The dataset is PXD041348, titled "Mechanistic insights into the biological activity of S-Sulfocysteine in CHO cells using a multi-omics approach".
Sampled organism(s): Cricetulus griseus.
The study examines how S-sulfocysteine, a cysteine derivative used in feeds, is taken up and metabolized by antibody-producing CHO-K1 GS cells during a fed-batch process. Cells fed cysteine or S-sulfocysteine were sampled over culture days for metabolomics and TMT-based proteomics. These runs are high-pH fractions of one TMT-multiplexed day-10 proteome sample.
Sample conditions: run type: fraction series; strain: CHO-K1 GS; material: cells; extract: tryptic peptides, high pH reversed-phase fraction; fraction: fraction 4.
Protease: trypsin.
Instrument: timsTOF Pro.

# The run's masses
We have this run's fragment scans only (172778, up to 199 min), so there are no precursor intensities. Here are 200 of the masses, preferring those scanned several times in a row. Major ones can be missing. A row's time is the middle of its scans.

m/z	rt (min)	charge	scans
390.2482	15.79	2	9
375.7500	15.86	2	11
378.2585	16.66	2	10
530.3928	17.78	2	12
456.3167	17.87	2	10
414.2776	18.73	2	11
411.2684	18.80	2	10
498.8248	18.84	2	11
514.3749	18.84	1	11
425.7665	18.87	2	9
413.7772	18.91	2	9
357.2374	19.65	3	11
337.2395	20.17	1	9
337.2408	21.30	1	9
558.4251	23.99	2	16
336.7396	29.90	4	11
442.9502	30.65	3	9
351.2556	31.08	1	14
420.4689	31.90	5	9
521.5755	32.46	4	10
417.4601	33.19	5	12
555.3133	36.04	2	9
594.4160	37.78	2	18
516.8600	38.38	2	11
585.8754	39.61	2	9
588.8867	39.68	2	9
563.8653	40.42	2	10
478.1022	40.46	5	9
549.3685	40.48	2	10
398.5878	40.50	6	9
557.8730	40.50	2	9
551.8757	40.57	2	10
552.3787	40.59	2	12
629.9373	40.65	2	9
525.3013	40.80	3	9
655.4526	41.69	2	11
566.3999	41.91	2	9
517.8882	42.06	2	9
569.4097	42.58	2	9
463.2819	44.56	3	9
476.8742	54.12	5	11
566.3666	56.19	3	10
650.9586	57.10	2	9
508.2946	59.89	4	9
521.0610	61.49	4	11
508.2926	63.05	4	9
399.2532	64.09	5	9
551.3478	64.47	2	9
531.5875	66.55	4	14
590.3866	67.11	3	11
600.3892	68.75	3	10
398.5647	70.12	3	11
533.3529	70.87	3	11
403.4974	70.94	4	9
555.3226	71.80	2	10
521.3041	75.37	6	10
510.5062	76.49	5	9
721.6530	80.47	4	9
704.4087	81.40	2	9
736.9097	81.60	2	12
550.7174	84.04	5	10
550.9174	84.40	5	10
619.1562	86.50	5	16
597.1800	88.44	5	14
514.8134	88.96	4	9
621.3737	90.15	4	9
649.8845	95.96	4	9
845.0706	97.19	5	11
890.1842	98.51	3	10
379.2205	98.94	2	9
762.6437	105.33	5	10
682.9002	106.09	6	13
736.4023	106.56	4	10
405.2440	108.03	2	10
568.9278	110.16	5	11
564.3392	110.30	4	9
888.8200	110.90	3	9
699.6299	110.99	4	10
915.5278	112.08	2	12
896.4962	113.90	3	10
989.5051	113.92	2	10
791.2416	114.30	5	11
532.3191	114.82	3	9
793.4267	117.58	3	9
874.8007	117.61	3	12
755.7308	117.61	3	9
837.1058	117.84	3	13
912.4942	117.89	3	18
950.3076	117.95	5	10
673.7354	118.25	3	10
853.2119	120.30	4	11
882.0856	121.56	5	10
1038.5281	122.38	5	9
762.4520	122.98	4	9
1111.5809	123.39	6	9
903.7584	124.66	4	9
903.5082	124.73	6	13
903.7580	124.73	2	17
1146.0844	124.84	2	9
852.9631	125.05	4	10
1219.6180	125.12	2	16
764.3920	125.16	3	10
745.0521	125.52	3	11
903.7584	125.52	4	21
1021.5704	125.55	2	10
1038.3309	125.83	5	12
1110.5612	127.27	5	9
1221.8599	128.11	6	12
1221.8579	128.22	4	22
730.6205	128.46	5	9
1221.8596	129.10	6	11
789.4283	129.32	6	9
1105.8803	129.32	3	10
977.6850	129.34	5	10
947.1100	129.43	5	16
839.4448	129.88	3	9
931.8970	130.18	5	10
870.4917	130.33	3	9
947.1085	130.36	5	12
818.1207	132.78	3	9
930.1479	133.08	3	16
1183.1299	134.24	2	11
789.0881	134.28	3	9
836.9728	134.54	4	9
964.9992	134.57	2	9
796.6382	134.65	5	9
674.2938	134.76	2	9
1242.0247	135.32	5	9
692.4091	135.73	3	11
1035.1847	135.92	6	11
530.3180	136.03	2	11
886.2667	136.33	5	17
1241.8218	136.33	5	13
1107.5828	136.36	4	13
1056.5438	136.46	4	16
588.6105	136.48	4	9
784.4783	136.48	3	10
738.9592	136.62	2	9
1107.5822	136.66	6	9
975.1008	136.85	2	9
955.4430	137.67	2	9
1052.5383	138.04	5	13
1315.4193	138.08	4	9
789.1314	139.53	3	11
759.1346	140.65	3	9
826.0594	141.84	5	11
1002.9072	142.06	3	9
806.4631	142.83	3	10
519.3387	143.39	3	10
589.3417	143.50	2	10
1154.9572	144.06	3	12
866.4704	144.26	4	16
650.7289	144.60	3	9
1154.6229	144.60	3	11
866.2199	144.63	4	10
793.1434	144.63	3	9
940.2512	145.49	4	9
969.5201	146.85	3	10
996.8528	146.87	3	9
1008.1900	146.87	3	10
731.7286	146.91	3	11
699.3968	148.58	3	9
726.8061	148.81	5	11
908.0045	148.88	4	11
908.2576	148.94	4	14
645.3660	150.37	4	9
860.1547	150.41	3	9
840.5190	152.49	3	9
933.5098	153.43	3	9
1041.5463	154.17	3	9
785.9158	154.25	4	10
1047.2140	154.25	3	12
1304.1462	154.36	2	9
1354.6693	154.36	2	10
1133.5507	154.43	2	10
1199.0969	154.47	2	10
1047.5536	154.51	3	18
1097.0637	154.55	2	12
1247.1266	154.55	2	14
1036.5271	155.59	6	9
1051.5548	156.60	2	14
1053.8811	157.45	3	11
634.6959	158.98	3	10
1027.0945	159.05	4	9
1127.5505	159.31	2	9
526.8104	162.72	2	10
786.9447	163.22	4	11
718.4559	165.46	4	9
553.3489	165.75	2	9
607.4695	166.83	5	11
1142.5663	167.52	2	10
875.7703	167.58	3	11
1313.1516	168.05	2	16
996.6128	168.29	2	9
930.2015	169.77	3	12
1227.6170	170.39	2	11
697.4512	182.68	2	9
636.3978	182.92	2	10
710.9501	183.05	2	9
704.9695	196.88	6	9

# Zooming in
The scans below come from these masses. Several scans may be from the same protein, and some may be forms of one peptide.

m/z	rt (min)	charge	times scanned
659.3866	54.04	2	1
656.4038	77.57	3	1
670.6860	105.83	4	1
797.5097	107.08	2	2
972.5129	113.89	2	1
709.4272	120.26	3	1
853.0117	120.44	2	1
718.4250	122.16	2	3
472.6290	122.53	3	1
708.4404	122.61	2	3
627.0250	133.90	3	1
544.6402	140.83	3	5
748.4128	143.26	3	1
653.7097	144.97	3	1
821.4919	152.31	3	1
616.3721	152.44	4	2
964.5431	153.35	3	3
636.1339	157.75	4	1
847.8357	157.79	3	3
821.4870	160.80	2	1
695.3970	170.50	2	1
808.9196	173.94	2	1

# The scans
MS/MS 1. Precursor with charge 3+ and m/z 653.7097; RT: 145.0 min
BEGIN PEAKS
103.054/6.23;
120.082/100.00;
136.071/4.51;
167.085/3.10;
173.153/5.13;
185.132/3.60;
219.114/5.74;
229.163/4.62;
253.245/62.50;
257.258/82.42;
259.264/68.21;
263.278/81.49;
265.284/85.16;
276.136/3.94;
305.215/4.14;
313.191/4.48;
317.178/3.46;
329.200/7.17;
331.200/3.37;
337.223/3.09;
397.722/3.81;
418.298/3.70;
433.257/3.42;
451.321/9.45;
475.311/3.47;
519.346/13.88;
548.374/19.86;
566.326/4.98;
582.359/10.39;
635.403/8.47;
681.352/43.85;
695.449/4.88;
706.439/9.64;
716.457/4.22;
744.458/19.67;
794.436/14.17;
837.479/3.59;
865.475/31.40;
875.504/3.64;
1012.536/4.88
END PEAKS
Peptide candidates:
  (+304.21)-GGFDLAFQLASPK(+304.21), probability 99%
From: Ufm1-specific protease 2 (Ufsp2, G3I3L7)
Fragment ions:
120.082  imm. F
305.215  tag ion
451.321  y1
548.374  y2
566.326  b3
635.403  y3
681.352  b4
706.439  y4
794.436  b5
837.479  a6
865.475  b6
1012.536  b7

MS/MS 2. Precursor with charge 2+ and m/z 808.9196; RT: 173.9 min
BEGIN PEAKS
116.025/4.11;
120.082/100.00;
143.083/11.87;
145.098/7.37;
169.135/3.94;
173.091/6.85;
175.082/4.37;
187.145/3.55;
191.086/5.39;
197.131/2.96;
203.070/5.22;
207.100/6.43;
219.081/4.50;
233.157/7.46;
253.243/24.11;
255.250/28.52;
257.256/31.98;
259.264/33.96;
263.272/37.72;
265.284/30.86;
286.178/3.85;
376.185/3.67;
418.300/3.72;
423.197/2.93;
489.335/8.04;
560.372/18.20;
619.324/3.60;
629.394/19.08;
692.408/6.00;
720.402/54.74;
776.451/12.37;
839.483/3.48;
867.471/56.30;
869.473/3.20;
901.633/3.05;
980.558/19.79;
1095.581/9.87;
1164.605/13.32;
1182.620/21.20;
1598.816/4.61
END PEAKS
Peptide candidates:
  (+304.21)-LAAC(+57.02)FLDSMATL, probability 99%
From: Alpha-1,4 glucan phosphorylase (Pygb, A0A3L7HE11)
Fragment ions:
120.082  imm. F
143.083  AA internal
145.098  AT-CO internal
173.091  AT internal
191.086  SM-CO internal
219.081  SM internal
286.178  y3-H2O
376.185  FLD internal
418.300  b1
489.335  b2
560.372  b3
692.408  a4
720.402  b4
867.471  b5
980.558  b6
1095.581  b7
1164.605  b8-H2O
1182.620  b8

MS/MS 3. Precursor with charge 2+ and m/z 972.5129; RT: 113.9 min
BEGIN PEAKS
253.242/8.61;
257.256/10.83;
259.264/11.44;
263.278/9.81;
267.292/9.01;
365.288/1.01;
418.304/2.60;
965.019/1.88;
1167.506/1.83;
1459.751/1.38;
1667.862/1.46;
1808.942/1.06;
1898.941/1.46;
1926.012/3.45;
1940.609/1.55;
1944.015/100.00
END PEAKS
Peptide candidates:
  (+304.21)-ILFVSQGSEMTSQGR, probability 60%
From: Ufm1-specific protease 2 (Ufsp2, G3I3L7), if the peptide is right
Fragment ions:
418.304  b1
1167.506  y11
1944.015  precursor

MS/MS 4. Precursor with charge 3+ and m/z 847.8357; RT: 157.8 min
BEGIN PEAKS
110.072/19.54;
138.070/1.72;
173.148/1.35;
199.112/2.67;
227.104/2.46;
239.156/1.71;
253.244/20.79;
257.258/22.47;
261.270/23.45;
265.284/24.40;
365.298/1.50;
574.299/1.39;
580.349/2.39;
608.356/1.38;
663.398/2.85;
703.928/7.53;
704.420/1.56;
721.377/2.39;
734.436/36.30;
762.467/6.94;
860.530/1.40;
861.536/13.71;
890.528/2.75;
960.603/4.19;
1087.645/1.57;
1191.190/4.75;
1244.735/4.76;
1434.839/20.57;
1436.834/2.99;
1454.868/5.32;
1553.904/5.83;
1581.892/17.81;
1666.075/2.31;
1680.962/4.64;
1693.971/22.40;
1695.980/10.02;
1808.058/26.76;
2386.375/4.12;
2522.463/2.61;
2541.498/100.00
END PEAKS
Peptide candidates:
  (+304.21)-GTSIVVPEPLHFLLPGEK(+304.21), probability 90%
From: Ufm1-specific protease 2 (Ufsp2, G3I3L7)
Fragment ions:
110.072  imm. H
574.299  PEPLH internal
608.356  PLHFL internal
663.398  b4
734.436  y4
762.467  b5
861.536  b6
890.528  y13++
960.603  y6
1244.735  y8
1434.839  b11
1454.868  y10
1553.904  a12
1581.892  b12
1680.962  y12
1808.058  b14
2541.498  precursor

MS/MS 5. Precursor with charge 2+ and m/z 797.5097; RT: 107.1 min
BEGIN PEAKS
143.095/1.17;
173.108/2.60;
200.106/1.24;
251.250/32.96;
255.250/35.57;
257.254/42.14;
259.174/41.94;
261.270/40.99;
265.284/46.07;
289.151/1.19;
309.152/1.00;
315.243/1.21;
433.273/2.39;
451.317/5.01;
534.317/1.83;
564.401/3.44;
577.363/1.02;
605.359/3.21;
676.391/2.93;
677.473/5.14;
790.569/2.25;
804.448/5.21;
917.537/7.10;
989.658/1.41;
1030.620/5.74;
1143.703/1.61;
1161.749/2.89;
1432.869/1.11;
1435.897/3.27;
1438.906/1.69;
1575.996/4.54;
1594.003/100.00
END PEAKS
Peptide candidates:
  (+304.21)-QTAAQLILK(+304.21), probability 90%
From: Core histone macro-H2A (LOC100771856, A0A9J7JIW9)
Fragment ions:
433.273  b1
451.317  y1
534.317  b2
564.401  y2
577.363  a3
605.359  b3
676.391  b4
790.569  y4
804.448  b5
917.537  b6
989.658  y6
1030.620  b7
1143.703  b8
1161.749  y8
1594.003  precursor

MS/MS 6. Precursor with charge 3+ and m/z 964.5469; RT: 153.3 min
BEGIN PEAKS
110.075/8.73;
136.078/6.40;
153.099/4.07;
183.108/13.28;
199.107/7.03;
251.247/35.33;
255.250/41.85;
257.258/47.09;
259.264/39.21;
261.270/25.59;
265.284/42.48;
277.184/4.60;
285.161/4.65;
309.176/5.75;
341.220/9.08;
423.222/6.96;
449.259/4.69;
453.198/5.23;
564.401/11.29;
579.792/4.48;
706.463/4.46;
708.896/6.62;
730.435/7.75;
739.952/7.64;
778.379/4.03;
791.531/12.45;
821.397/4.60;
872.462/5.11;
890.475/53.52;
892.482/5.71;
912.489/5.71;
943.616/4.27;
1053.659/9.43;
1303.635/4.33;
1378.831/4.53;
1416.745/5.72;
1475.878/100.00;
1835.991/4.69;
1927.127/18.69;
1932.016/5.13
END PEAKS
Peptide candidates:
  (+304.21)-ALGPSC(+57.02)PTSQLPPEVYVNLIK(+304.21), probability 90%
From: 2'-5' oligoadenylate synthase (Oasl, A0A9J7JR46)
Fragment ions:
136.078  imm. Y
341.220  NLI internal
423.222  PPEV internal
564.401  y2
730.435  b5
791.531  y4
872.462  b6-H2O
890.475  b6
1053.659  y6
1378.831  y9
1416.745  b11
1475.878  y10

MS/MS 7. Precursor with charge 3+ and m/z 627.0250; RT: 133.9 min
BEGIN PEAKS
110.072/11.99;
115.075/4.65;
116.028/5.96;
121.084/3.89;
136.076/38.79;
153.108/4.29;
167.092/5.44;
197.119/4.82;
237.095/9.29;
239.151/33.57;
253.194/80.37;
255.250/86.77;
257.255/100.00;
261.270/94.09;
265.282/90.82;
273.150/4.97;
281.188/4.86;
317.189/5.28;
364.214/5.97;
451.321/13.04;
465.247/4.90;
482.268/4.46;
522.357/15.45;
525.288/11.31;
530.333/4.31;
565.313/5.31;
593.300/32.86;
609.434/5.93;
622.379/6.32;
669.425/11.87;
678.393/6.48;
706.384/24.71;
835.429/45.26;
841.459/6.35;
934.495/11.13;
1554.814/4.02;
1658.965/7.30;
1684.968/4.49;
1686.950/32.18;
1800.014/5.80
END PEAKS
Peptide candidates:
  (+304.21)-C(+57.02)QIEVLYFAK(+304.21), probability 99%
From: Molybdopterin synthase sulfur carrier subunit (Mocs2, A0A8C2QMN9)
Fragment ions:
136.076  imm. Y
451.321  y1
465.247  b1
522.357  y2
565.313  a2
593.300  b2
669.425  y3
678.393  a3
706.384  b3
835.429  b4
934.495  b5

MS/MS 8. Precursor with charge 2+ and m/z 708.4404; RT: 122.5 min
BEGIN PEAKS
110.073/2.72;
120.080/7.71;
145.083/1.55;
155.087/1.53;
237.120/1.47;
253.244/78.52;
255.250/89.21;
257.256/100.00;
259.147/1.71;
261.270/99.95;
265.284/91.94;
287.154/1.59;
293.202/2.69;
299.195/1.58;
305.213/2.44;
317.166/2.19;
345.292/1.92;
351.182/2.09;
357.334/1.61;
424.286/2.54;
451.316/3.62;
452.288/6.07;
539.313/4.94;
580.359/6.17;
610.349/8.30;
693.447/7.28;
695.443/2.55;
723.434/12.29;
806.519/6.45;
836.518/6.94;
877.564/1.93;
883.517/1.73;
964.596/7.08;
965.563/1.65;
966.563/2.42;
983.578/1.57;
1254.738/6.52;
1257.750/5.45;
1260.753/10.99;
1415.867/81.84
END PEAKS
Peptide candidates:
  (+304.21)-FSALLEK(+304.21), probability 90%
From: Alpha-1,4 glucan phosphorylase (Pygb, A0A3L7HE11)
Fragment ions:
120.080  imm. F
305.213  tag ion
424.286  a1
451.316  y1
539.313  b2
580.359  y2
610.349  b3
693.447  y3
695.443  a4
723.434  b4
806.519  y4
836.518  b5
877.564  y5
964.596  y6
965.563  b6
1415.867  precursor

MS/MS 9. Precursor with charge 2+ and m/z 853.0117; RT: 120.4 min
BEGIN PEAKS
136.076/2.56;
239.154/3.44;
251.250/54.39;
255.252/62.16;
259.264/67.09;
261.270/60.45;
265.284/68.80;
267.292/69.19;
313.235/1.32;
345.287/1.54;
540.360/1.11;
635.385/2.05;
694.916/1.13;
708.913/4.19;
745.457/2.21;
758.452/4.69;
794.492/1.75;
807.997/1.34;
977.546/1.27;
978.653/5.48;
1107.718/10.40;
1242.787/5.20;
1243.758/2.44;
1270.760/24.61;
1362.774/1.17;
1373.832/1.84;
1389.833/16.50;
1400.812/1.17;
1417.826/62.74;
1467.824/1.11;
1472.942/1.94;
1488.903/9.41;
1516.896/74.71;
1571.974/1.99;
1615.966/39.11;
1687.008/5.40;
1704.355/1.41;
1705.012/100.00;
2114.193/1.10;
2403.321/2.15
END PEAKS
Peptide candidates:
  (+304.21)-LK(+304.21)QEYFVVA, probability 98%
From: Alpha-1,4 glucan phosphorylase (Pygb, A0A3L7HE11)
Fragment ions:
136.076  imm. Y
978.653  b3
1270.760  b5
1389.833  a6
1400.812  b6-NH3
1417.826  b6
1488.903  a7
1516.896  b7
1615.966  b8
1705.012  precursor

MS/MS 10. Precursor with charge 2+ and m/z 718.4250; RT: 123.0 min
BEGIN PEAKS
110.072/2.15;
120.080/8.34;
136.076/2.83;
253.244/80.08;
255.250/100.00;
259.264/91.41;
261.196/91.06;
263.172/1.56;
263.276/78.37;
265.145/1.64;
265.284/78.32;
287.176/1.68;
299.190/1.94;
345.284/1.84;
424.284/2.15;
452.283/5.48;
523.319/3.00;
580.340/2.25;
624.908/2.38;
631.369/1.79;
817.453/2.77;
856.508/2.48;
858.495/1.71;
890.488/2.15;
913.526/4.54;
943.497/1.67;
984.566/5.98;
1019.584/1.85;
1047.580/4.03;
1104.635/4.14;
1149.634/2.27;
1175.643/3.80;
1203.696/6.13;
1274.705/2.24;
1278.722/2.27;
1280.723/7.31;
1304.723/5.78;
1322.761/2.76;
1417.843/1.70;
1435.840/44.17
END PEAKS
Peptide candidates: unidentified

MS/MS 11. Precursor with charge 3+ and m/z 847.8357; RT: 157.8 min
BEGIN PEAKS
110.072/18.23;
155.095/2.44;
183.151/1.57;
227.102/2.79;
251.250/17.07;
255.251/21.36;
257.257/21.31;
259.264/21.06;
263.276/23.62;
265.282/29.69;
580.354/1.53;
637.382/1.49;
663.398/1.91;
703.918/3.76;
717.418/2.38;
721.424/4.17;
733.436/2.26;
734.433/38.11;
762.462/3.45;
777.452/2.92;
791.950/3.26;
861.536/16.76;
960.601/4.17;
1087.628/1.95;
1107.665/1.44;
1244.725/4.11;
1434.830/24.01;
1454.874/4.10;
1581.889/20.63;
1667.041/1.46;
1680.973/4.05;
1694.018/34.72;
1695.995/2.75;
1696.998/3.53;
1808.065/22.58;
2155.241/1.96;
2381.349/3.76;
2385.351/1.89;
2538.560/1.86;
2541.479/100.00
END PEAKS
Same precursor as scan 4 and at about the same time. The peaks in common include that scan's b11, b12, b14, y4, y6, y8, y10 and y12.
Peptide candidates:
  (+304.21)-GTSIVVPEPLHFLLPGEK(+304.21), probability 99%
From: Ufm1-specific protease 2 (Ufsp2, G3I3L7)
Fragment ions:
110.072  imm. H
580.354  y2
637.382  y3
663.398  b4
717.418  y4-NH3
734.433  y4
762.462  b5
861.536  b6
960.601  y6
1087.628  b8
1107.665  y7
1244.725  y8
1434.830  b11
1454.874  y10
1581.889  b12
1680.973  y12
1808.065  b14
2541.479  precursor

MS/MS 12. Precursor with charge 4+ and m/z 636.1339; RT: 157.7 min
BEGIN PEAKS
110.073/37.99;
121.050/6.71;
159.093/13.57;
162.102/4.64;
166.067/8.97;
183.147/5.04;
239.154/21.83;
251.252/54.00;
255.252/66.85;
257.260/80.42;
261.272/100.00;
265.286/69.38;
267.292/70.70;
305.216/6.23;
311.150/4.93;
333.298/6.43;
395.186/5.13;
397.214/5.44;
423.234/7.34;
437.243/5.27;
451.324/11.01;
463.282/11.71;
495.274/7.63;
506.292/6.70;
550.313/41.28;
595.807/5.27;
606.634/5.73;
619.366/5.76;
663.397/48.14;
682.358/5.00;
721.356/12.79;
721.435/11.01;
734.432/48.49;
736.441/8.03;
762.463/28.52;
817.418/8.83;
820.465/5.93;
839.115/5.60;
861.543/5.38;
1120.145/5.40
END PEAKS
The same neutral mass as scan 4, at another charge and at about the same time. Shared peaks include that scan's b4, b5, b6 and y4.
Peptide candidates:
  (+304.21)-GTSIVVPEPLHFLLPGEK(+304.21), probability 90%
From: Ufm1-specific protease 2 (Ufsp2, G3I3L7)
Fragment ions:
110.073  imm. H
305.216  tag ion
451.324  y1
463.282  b2
550.313  b3
619.366  y3-H2O
663.397  b4
721.435  PLHFLL internal
734.432  y4
762.463  b5
861.543  b6

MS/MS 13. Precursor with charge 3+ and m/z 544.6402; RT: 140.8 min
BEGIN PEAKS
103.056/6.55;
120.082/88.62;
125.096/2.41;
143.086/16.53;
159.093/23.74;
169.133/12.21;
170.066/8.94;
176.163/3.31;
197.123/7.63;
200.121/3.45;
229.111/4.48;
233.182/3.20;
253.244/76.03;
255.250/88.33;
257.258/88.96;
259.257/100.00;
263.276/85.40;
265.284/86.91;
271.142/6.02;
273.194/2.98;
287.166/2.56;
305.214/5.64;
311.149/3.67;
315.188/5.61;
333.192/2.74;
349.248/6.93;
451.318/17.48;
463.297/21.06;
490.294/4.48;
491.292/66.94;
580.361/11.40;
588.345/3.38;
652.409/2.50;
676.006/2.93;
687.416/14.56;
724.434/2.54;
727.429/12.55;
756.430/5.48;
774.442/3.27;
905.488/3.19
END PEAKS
Peptide candidates:
  (+304.21)-WPVSMFEK(+304.21), probability 99%
From: Alpha-1,4 glucan phosphorylase (Pygb, A0A3L7HE11)
Fragment ions:
120.082  imm. F
159.093  imm. W
305.214  tag ion
451.318  y1
463.297  a1
491.292  b1
580.361  y2
588.345  b2
687.416  b3
727.429  y3
756.430  b4-H2O
774.442  b4
905.488  b5

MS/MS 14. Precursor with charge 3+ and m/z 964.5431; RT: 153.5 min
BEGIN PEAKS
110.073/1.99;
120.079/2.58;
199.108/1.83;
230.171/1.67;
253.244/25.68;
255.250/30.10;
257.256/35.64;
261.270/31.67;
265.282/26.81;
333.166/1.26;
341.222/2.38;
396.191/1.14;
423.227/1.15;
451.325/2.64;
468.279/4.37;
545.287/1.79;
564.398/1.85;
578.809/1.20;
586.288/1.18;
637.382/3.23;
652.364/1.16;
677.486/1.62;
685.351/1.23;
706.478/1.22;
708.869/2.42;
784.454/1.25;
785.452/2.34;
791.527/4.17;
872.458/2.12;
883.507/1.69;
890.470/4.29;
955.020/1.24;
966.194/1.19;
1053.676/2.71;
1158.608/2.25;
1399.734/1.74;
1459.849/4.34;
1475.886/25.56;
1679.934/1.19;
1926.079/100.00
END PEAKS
Same precursor as scan 6 and at about the same time. Shared peaks include scan 6's b6, y2, y4, y6 and y10.
Peptide candidates:
  (+304.21)-ALGPSC(+57.02)PTSQLPPEVYVNLIK(+304.21), probability 90%
From: 2'-5' oligoadenylate synthase (Oasl, A0A9J7JR46)
Fragment ions:
451.325  y1
564.398  y2
677.486  y3
791.527  y4
872.458  b6-H2O
890.470  b6
1053.676  y6
1399.734  b11-NH3
1475.886  y10

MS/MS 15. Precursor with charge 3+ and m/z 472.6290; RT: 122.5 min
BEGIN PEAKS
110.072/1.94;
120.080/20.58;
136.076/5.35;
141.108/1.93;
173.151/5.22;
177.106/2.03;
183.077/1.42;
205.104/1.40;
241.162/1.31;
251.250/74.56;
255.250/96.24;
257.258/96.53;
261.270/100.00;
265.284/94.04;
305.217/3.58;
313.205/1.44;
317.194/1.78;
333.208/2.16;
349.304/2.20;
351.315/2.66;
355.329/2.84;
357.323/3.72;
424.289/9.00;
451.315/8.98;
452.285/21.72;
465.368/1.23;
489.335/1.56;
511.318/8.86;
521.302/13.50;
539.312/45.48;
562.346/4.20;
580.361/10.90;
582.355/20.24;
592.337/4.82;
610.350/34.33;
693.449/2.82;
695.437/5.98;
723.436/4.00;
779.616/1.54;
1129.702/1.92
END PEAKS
Same neutral mass as scan 8, in a different charge state and at about the same time. The peaks in common include that scan's b2, b3, b4, y1, y2 and y3.
Peptide candidates:
  (+304.21)-FSALLEK(+304.21), probability 99%
From: Alpha-1,4 glucan phosphorylase (Pygb, A0A3L7HE11)
Fragment ions:
120.080  imm. F
424.289  a1
451.315  y1
452.285  b1
511.318  a2
521.302  b2-H2O
539.312  b2
562.346  y2-H2O
580.361  y2
582.355  a3
592.337  b3-H2O
610.350  b3
693.449  y3
695.437  a4
723.436  b4

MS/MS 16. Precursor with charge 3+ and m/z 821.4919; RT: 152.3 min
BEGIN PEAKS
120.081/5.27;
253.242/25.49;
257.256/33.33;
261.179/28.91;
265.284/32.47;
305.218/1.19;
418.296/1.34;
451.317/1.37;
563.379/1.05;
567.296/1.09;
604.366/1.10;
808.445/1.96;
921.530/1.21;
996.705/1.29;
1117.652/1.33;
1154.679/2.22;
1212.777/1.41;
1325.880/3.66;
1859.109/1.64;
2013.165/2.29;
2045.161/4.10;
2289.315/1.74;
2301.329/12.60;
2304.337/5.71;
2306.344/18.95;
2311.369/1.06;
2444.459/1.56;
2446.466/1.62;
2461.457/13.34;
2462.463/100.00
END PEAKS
Peptide candidates:
  (+304.21)-IGEGFLTDLSELK(+304.21)K(+304.21), probability 90%
From: Alpha-1,4 glucan phosphorylase (Pygb, A0A3L7HE11)
Fragment ions:
120.081  imm. F
418.296  b1
451.317  y1
563.379  y4++
604.366  b3
808.445  b5
921.530  b6
996.705  y3
1212.777  y5
1325.880  y6
1859.109  y11
2045.161  y13
2462.463  precursor

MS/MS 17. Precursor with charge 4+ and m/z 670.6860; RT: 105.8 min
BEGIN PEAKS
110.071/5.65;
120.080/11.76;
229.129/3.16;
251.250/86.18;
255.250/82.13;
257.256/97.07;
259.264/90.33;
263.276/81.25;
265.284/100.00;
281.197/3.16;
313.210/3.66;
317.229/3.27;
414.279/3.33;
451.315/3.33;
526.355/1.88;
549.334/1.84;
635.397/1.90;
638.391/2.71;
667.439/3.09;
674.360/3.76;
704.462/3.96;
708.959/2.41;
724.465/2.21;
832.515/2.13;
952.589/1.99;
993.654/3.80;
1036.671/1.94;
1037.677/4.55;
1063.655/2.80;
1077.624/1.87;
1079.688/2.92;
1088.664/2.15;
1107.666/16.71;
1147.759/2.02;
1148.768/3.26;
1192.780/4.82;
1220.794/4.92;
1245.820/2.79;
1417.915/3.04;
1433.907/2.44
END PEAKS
Peptide candidates:
  (+304.21)-GK(+304.21)LEAIITPPPAK(+304.21)K(+304.21), probability 90%
From: Core histone macro-H2A (LOC100771856, A0A9J7JIW9)
Fragment ions:
451.315  y1
526.355  y4++
667.439  b7++
708.959  b8-H2O++
1036.671  b4
1148.768  y5
1220.794  b6
1245.820  y6
1417.915  b8-NH3

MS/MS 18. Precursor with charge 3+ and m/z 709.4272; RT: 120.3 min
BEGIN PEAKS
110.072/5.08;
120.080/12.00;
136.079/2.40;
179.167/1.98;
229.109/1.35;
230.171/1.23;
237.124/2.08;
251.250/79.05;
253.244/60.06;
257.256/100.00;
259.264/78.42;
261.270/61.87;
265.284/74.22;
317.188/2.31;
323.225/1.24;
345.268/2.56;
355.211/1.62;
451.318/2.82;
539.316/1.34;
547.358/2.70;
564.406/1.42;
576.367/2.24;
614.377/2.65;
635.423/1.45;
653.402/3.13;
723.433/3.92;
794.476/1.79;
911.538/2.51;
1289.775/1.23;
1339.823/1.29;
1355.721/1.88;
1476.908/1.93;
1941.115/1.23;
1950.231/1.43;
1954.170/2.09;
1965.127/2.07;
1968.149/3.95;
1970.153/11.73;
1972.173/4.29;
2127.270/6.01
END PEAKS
Compared with scan 8, this peptide measures about 710.39 Da heavier. The peaks in common include that scan's b2, b4 and y1.
Peptide candidates:
  (+304.21)-FSALLEK(+304.21)DYK(+304.21), probability 90%
From: Alpha-1,4 glucan phosphorylase (Pygb, A0A3L7HE11)
Fragment ions:
120.080  imm. F
451.318  y1
539.316  b2
614.377  y2
723.433  b4
794.476  y8++

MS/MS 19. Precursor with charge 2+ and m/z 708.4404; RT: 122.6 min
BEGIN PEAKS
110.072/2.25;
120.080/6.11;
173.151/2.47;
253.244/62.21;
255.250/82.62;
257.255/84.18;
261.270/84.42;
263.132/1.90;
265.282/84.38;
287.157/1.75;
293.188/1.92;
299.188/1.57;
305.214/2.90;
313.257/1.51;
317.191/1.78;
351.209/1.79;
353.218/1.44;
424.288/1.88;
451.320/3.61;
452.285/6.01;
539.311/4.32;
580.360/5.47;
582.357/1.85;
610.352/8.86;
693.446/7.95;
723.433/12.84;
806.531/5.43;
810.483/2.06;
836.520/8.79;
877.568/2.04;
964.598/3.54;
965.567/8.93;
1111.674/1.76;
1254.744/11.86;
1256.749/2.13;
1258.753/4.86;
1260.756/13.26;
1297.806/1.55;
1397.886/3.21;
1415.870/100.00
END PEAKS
The same precursor as scan 8 and at about the same time. The peaks in common include scan 8's b5, b6, y1, y2, y3, y4, y5 and y6.
Peptide candidates:
  (+304.21)-FSALLEK(+304.21), probability 90%
From: Alpha-1,4 glucan phosphorylase (Pygb, A0A3L7HE11)
Fragment ions:
120.080  imm. F
305.214  tag ion
424.288  a1
451.320  y1
452.285  b1
539.311  b2
580.360  y2
582.357  a3
610.352  b3
693.446  y3
723.433  b4
806.531  y4
836.520  b5
877.568  y5
964.598  y6
965.567  b6
1415.870  precursor

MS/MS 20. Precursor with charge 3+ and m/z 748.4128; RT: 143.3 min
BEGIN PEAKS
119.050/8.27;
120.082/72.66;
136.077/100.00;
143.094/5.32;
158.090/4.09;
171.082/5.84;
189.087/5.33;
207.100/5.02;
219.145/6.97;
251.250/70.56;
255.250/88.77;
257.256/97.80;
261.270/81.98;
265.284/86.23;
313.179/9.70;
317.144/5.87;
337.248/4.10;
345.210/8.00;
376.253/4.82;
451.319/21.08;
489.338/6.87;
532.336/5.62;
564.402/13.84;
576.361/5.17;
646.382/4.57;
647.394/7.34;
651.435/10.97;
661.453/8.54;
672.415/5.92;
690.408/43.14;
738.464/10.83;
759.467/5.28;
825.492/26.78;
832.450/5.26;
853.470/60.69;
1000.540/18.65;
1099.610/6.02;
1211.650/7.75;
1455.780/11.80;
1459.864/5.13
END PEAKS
Peptide candidates:
  (+304.21)-AISNYFVSTMSSSIK(+304.21), probability 99%
From: Core histone macro-H2A (LOC100771856, A0A9J7JIW9)
Fragment ions:
120.082  imm. F
136.077  imm. Y
189.087  ST internal
376.253  b1
451.319  y1
489.338  b2
564.402  y2
576.361  b3
651.435  y3
690.408  b4
738.464  y4
825.492  y5
853.470  b5
1000.540  b6
1099.610  b7

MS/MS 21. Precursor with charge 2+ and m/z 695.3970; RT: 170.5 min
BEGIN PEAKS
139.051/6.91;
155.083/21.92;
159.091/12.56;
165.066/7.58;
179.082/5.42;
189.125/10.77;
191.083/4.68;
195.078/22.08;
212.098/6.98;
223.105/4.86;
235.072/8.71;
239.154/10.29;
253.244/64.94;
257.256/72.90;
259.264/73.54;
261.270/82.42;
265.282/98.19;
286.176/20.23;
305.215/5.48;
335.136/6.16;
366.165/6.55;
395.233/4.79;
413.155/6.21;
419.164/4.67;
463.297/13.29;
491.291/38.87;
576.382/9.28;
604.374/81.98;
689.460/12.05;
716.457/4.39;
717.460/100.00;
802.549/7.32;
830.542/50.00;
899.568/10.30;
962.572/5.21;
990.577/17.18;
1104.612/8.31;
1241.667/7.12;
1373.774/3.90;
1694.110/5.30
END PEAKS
Peptide candidates:
  (+304.21)-WLLLC(+57.02)NPGL, probability 99%
From: Alpha-1,4 glucan phosphorylase (Pygb, A0A3L7HE11)
Fragment ions:
159.091  imm. W
189.125  y2
286.176  y3
305.215  tag ion
463.297  a1
491.291  b1
576.382  a2
604.374  b2
689.460  a3
717.460  b3
802.549  a4
830.542  b4
962.572  a5
990.577  b5
1104.612  b6
1241.667  b8-NH3

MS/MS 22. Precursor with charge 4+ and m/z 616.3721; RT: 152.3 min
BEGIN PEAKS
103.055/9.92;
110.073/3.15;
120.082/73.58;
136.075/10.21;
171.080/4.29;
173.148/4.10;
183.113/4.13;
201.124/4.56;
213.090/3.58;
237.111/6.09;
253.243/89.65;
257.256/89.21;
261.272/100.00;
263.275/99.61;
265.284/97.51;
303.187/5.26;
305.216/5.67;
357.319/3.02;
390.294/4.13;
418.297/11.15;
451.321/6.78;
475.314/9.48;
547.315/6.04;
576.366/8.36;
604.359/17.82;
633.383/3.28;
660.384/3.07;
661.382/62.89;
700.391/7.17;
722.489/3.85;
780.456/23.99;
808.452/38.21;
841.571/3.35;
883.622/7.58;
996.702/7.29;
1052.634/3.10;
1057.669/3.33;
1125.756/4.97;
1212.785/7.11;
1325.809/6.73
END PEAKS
Same neutral mass as scan 16, in a different charge state and at about the same time. Shared peaks include scan 16's b1, b3, b5, y1, y3 and y5.
Peptide candidates:
  (+304.21)-IGEGFLTDLSELK(+304.21)K(+304.21), probability 99%
From: Alpha-1,4 glucan phosphorylase (Pygb, A0A3L7HE11)
Fragment ions:
120.082  imm. F
305.216  tag ion
418.297  b1
451.321  y1
475.314  b2
576.366  a3
604.359  b3
661.382  b4
780.456  a5
808.452  b5
883.622  y2
996.702  y3
1125.756  y4
1212.785  y5

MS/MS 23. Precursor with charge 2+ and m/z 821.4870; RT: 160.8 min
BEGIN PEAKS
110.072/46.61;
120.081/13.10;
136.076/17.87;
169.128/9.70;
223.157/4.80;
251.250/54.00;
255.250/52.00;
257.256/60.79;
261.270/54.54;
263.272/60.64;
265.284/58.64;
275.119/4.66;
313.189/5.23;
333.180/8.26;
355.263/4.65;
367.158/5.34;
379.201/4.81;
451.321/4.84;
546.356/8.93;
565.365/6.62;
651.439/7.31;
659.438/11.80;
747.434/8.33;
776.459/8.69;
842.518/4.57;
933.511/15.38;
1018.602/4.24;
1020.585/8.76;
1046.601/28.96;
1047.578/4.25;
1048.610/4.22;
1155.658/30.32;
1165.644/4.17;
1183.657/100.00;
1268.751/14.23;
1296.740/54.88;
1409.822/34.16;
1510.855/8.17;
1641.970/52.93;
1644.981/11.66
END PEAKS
Peptide candidates:
  (+304.21)-QLLNC(+57.02)LHIITL, probability 99%
From: Alpha-1,4 glucan phosphorylase (Pygb, A0A3L7HE11)
Fragment ions:
110.072  imm. H
546.356  b2
659.438  b3
747.434  b10-NH3++
933.511  b5
1018.602  a6
1046.601  b6
1155.658  a7
1165.644  b7-H2O
1183.657  b7
1268.751  a8
1296.740  b8
1409.822  b9
1510.855  b10
1641.970  precursor

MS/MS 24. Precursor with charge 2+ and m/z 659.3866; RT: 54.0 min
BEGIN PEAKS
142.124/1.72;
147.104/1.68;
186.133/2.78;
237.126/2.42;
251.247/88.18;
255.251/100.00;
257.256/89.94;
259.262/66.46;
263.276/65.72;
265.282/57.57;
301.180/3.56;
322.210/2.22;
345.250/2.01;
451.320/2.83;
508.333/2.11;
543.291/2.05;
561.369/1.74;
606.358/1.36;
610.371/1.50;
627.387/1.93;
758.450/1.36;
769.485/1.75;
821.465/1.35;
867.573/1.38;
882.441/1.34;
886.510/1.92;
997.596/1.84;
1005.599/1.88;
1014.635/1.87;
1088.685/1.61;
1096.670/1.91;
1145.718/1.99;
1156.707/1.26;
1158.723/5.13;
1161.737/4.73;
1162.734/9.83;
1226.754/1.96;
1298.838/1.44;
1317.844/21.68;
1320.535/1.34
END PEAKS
Peptide candidates: unassigned

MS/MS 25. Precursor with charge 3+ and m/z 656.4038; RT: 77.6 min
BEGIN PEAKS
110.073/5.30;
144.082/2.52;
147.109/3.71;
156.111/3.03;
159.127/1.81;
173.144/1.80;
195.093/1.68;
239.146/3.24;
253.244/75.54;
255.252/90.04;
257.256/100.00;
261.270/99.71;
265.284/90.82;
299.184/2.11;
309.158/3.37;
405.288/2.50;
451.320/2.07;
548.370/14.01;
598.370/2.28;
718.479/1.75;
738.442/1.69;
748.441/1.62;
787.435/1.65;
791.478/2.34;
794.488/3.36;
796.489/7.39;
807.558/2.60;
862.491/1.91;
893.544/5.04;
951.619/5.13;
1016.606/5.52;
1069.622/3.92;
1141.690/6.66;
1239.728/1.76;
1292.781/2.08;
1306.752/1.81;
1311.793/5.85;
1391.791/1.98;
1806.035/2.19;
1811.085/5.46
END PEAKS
Peptide candidates:
  (+304.21)-VK(+304.21)DPNSGLPK(+304.21), probability 75%
From: Drebrin-like protein (Dbnl, G3HM98), if the peptide is right
Fragment ions:
451.320  y1
548.370  y2
718.479  y4
951.619  b3
1016.606  y7
1306.752  b7

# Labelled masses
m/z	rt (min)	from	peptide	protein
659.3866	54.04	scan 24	unlabelled	-
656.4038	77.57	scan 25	(+304.21)-VK(+304.21)DPNSGLPK(+304.21) (uncertain)	Dbnl, if the peptide is right
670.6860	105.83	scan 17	(+304.21)-GK(+304.21)LEAIITPPPAK(+304.21)K(+304.21)	Core histone macro-H2A (A0A9J7JIW9)
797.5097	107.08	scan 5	(+304.21)-QTAAQLILK(+304.21)	Core histone macro-H2A (A0A9J7JIW9)
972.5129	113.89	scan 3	(+304.21)-ILFVSQGSEMTSQGR (uncertain)	Ufsp2, if the peptide is right
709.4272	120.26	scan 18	(+304.21)-FSALLEK(+304.21)DYK(+304.21)	Pygb
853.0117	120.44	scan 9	(+304.21)-LK(+304.21)QEYFVVA	Pygb
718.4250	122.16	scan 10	unlabelled	-
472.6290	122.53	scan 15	(+304.21)-FSALLEK(+304.21)	Pygb
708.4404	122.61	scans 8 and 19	(+304.21)-FSALLEK(+304.21)	Pygb
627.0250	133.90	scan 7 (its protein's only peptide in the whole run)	(+304.21)-C(+57.02)QIEVLYFAK(+304.21)	Mocs2 (rests on one peptide)
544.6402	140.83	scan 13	(+304.21)-WPVSMFEK(+304.21)	Pygb
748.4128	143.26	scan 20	(+304.21)-AISNYFVSTMSSSIK(+304.21)	Core histone macro-H2A (A0A9J7JIW9)
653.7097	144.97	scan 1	(+304.21)-GGFDLAFQLASPK(+304.21)	Ufsp2
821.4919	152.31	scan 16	(+304.21)-IGEGFLTDLSELK(+304.21)K(+304.21)	Pygb
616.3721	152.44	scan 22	(+304.21)-IGEGFLTDLSELK(+304.21)K(+304.21)	Pygb
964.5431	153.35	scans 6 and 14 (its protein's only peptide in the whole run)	(+304.21)-ALGPSC(+57.02)PTSQLPPEVYVNLIK(+304.21)	Oasl (rests on one peptide)
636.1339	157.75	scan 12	(+304.21)-GTSIVVPEPLHFLLPGEK(+304.21)	Ufsp2
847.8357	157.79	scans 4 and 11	(+304.21)-GTSIVVPEPLHFLLPGEK(+304.21)	Ufsp2
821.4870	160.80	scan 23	(+304.21)-QLLNC(+57.02)LHIITL	Pygb
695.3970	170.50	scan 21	(+304.21)-WLLLC(+57.02)NPGL	Pygb
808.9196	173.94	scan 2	(+304.21)-LAAC(+57.02)FLDSMATL	Pygb

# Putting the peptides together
- Scans 1, 4, 11 and 12: 2 peptides of Ufm1-specific protease 2 (Ufsp2, G3I3L7). These scans cover residues 9-21 and 182-199 of its 461 residues. Scan 3 may belong here too.
- Scans 2, 8, 9, 13, 15, 16, 18, 19, 21, 22 and 23: 8 peptides of Alpha-1,4 glucan phosphorylase (Pygb, A0A3L7HE11). These scans cover residues 140-151, 294-302, 388-395, 492-500, 508-521, 546-555 and 577-587 of its 843 residues.
- Scans 5, 17 and 20: 3 peptides of Core histone macro-H2A (LOC100771856, A0A9J7JIW9). These scans cover residues 122-135 and 324-347 of its 372 residues.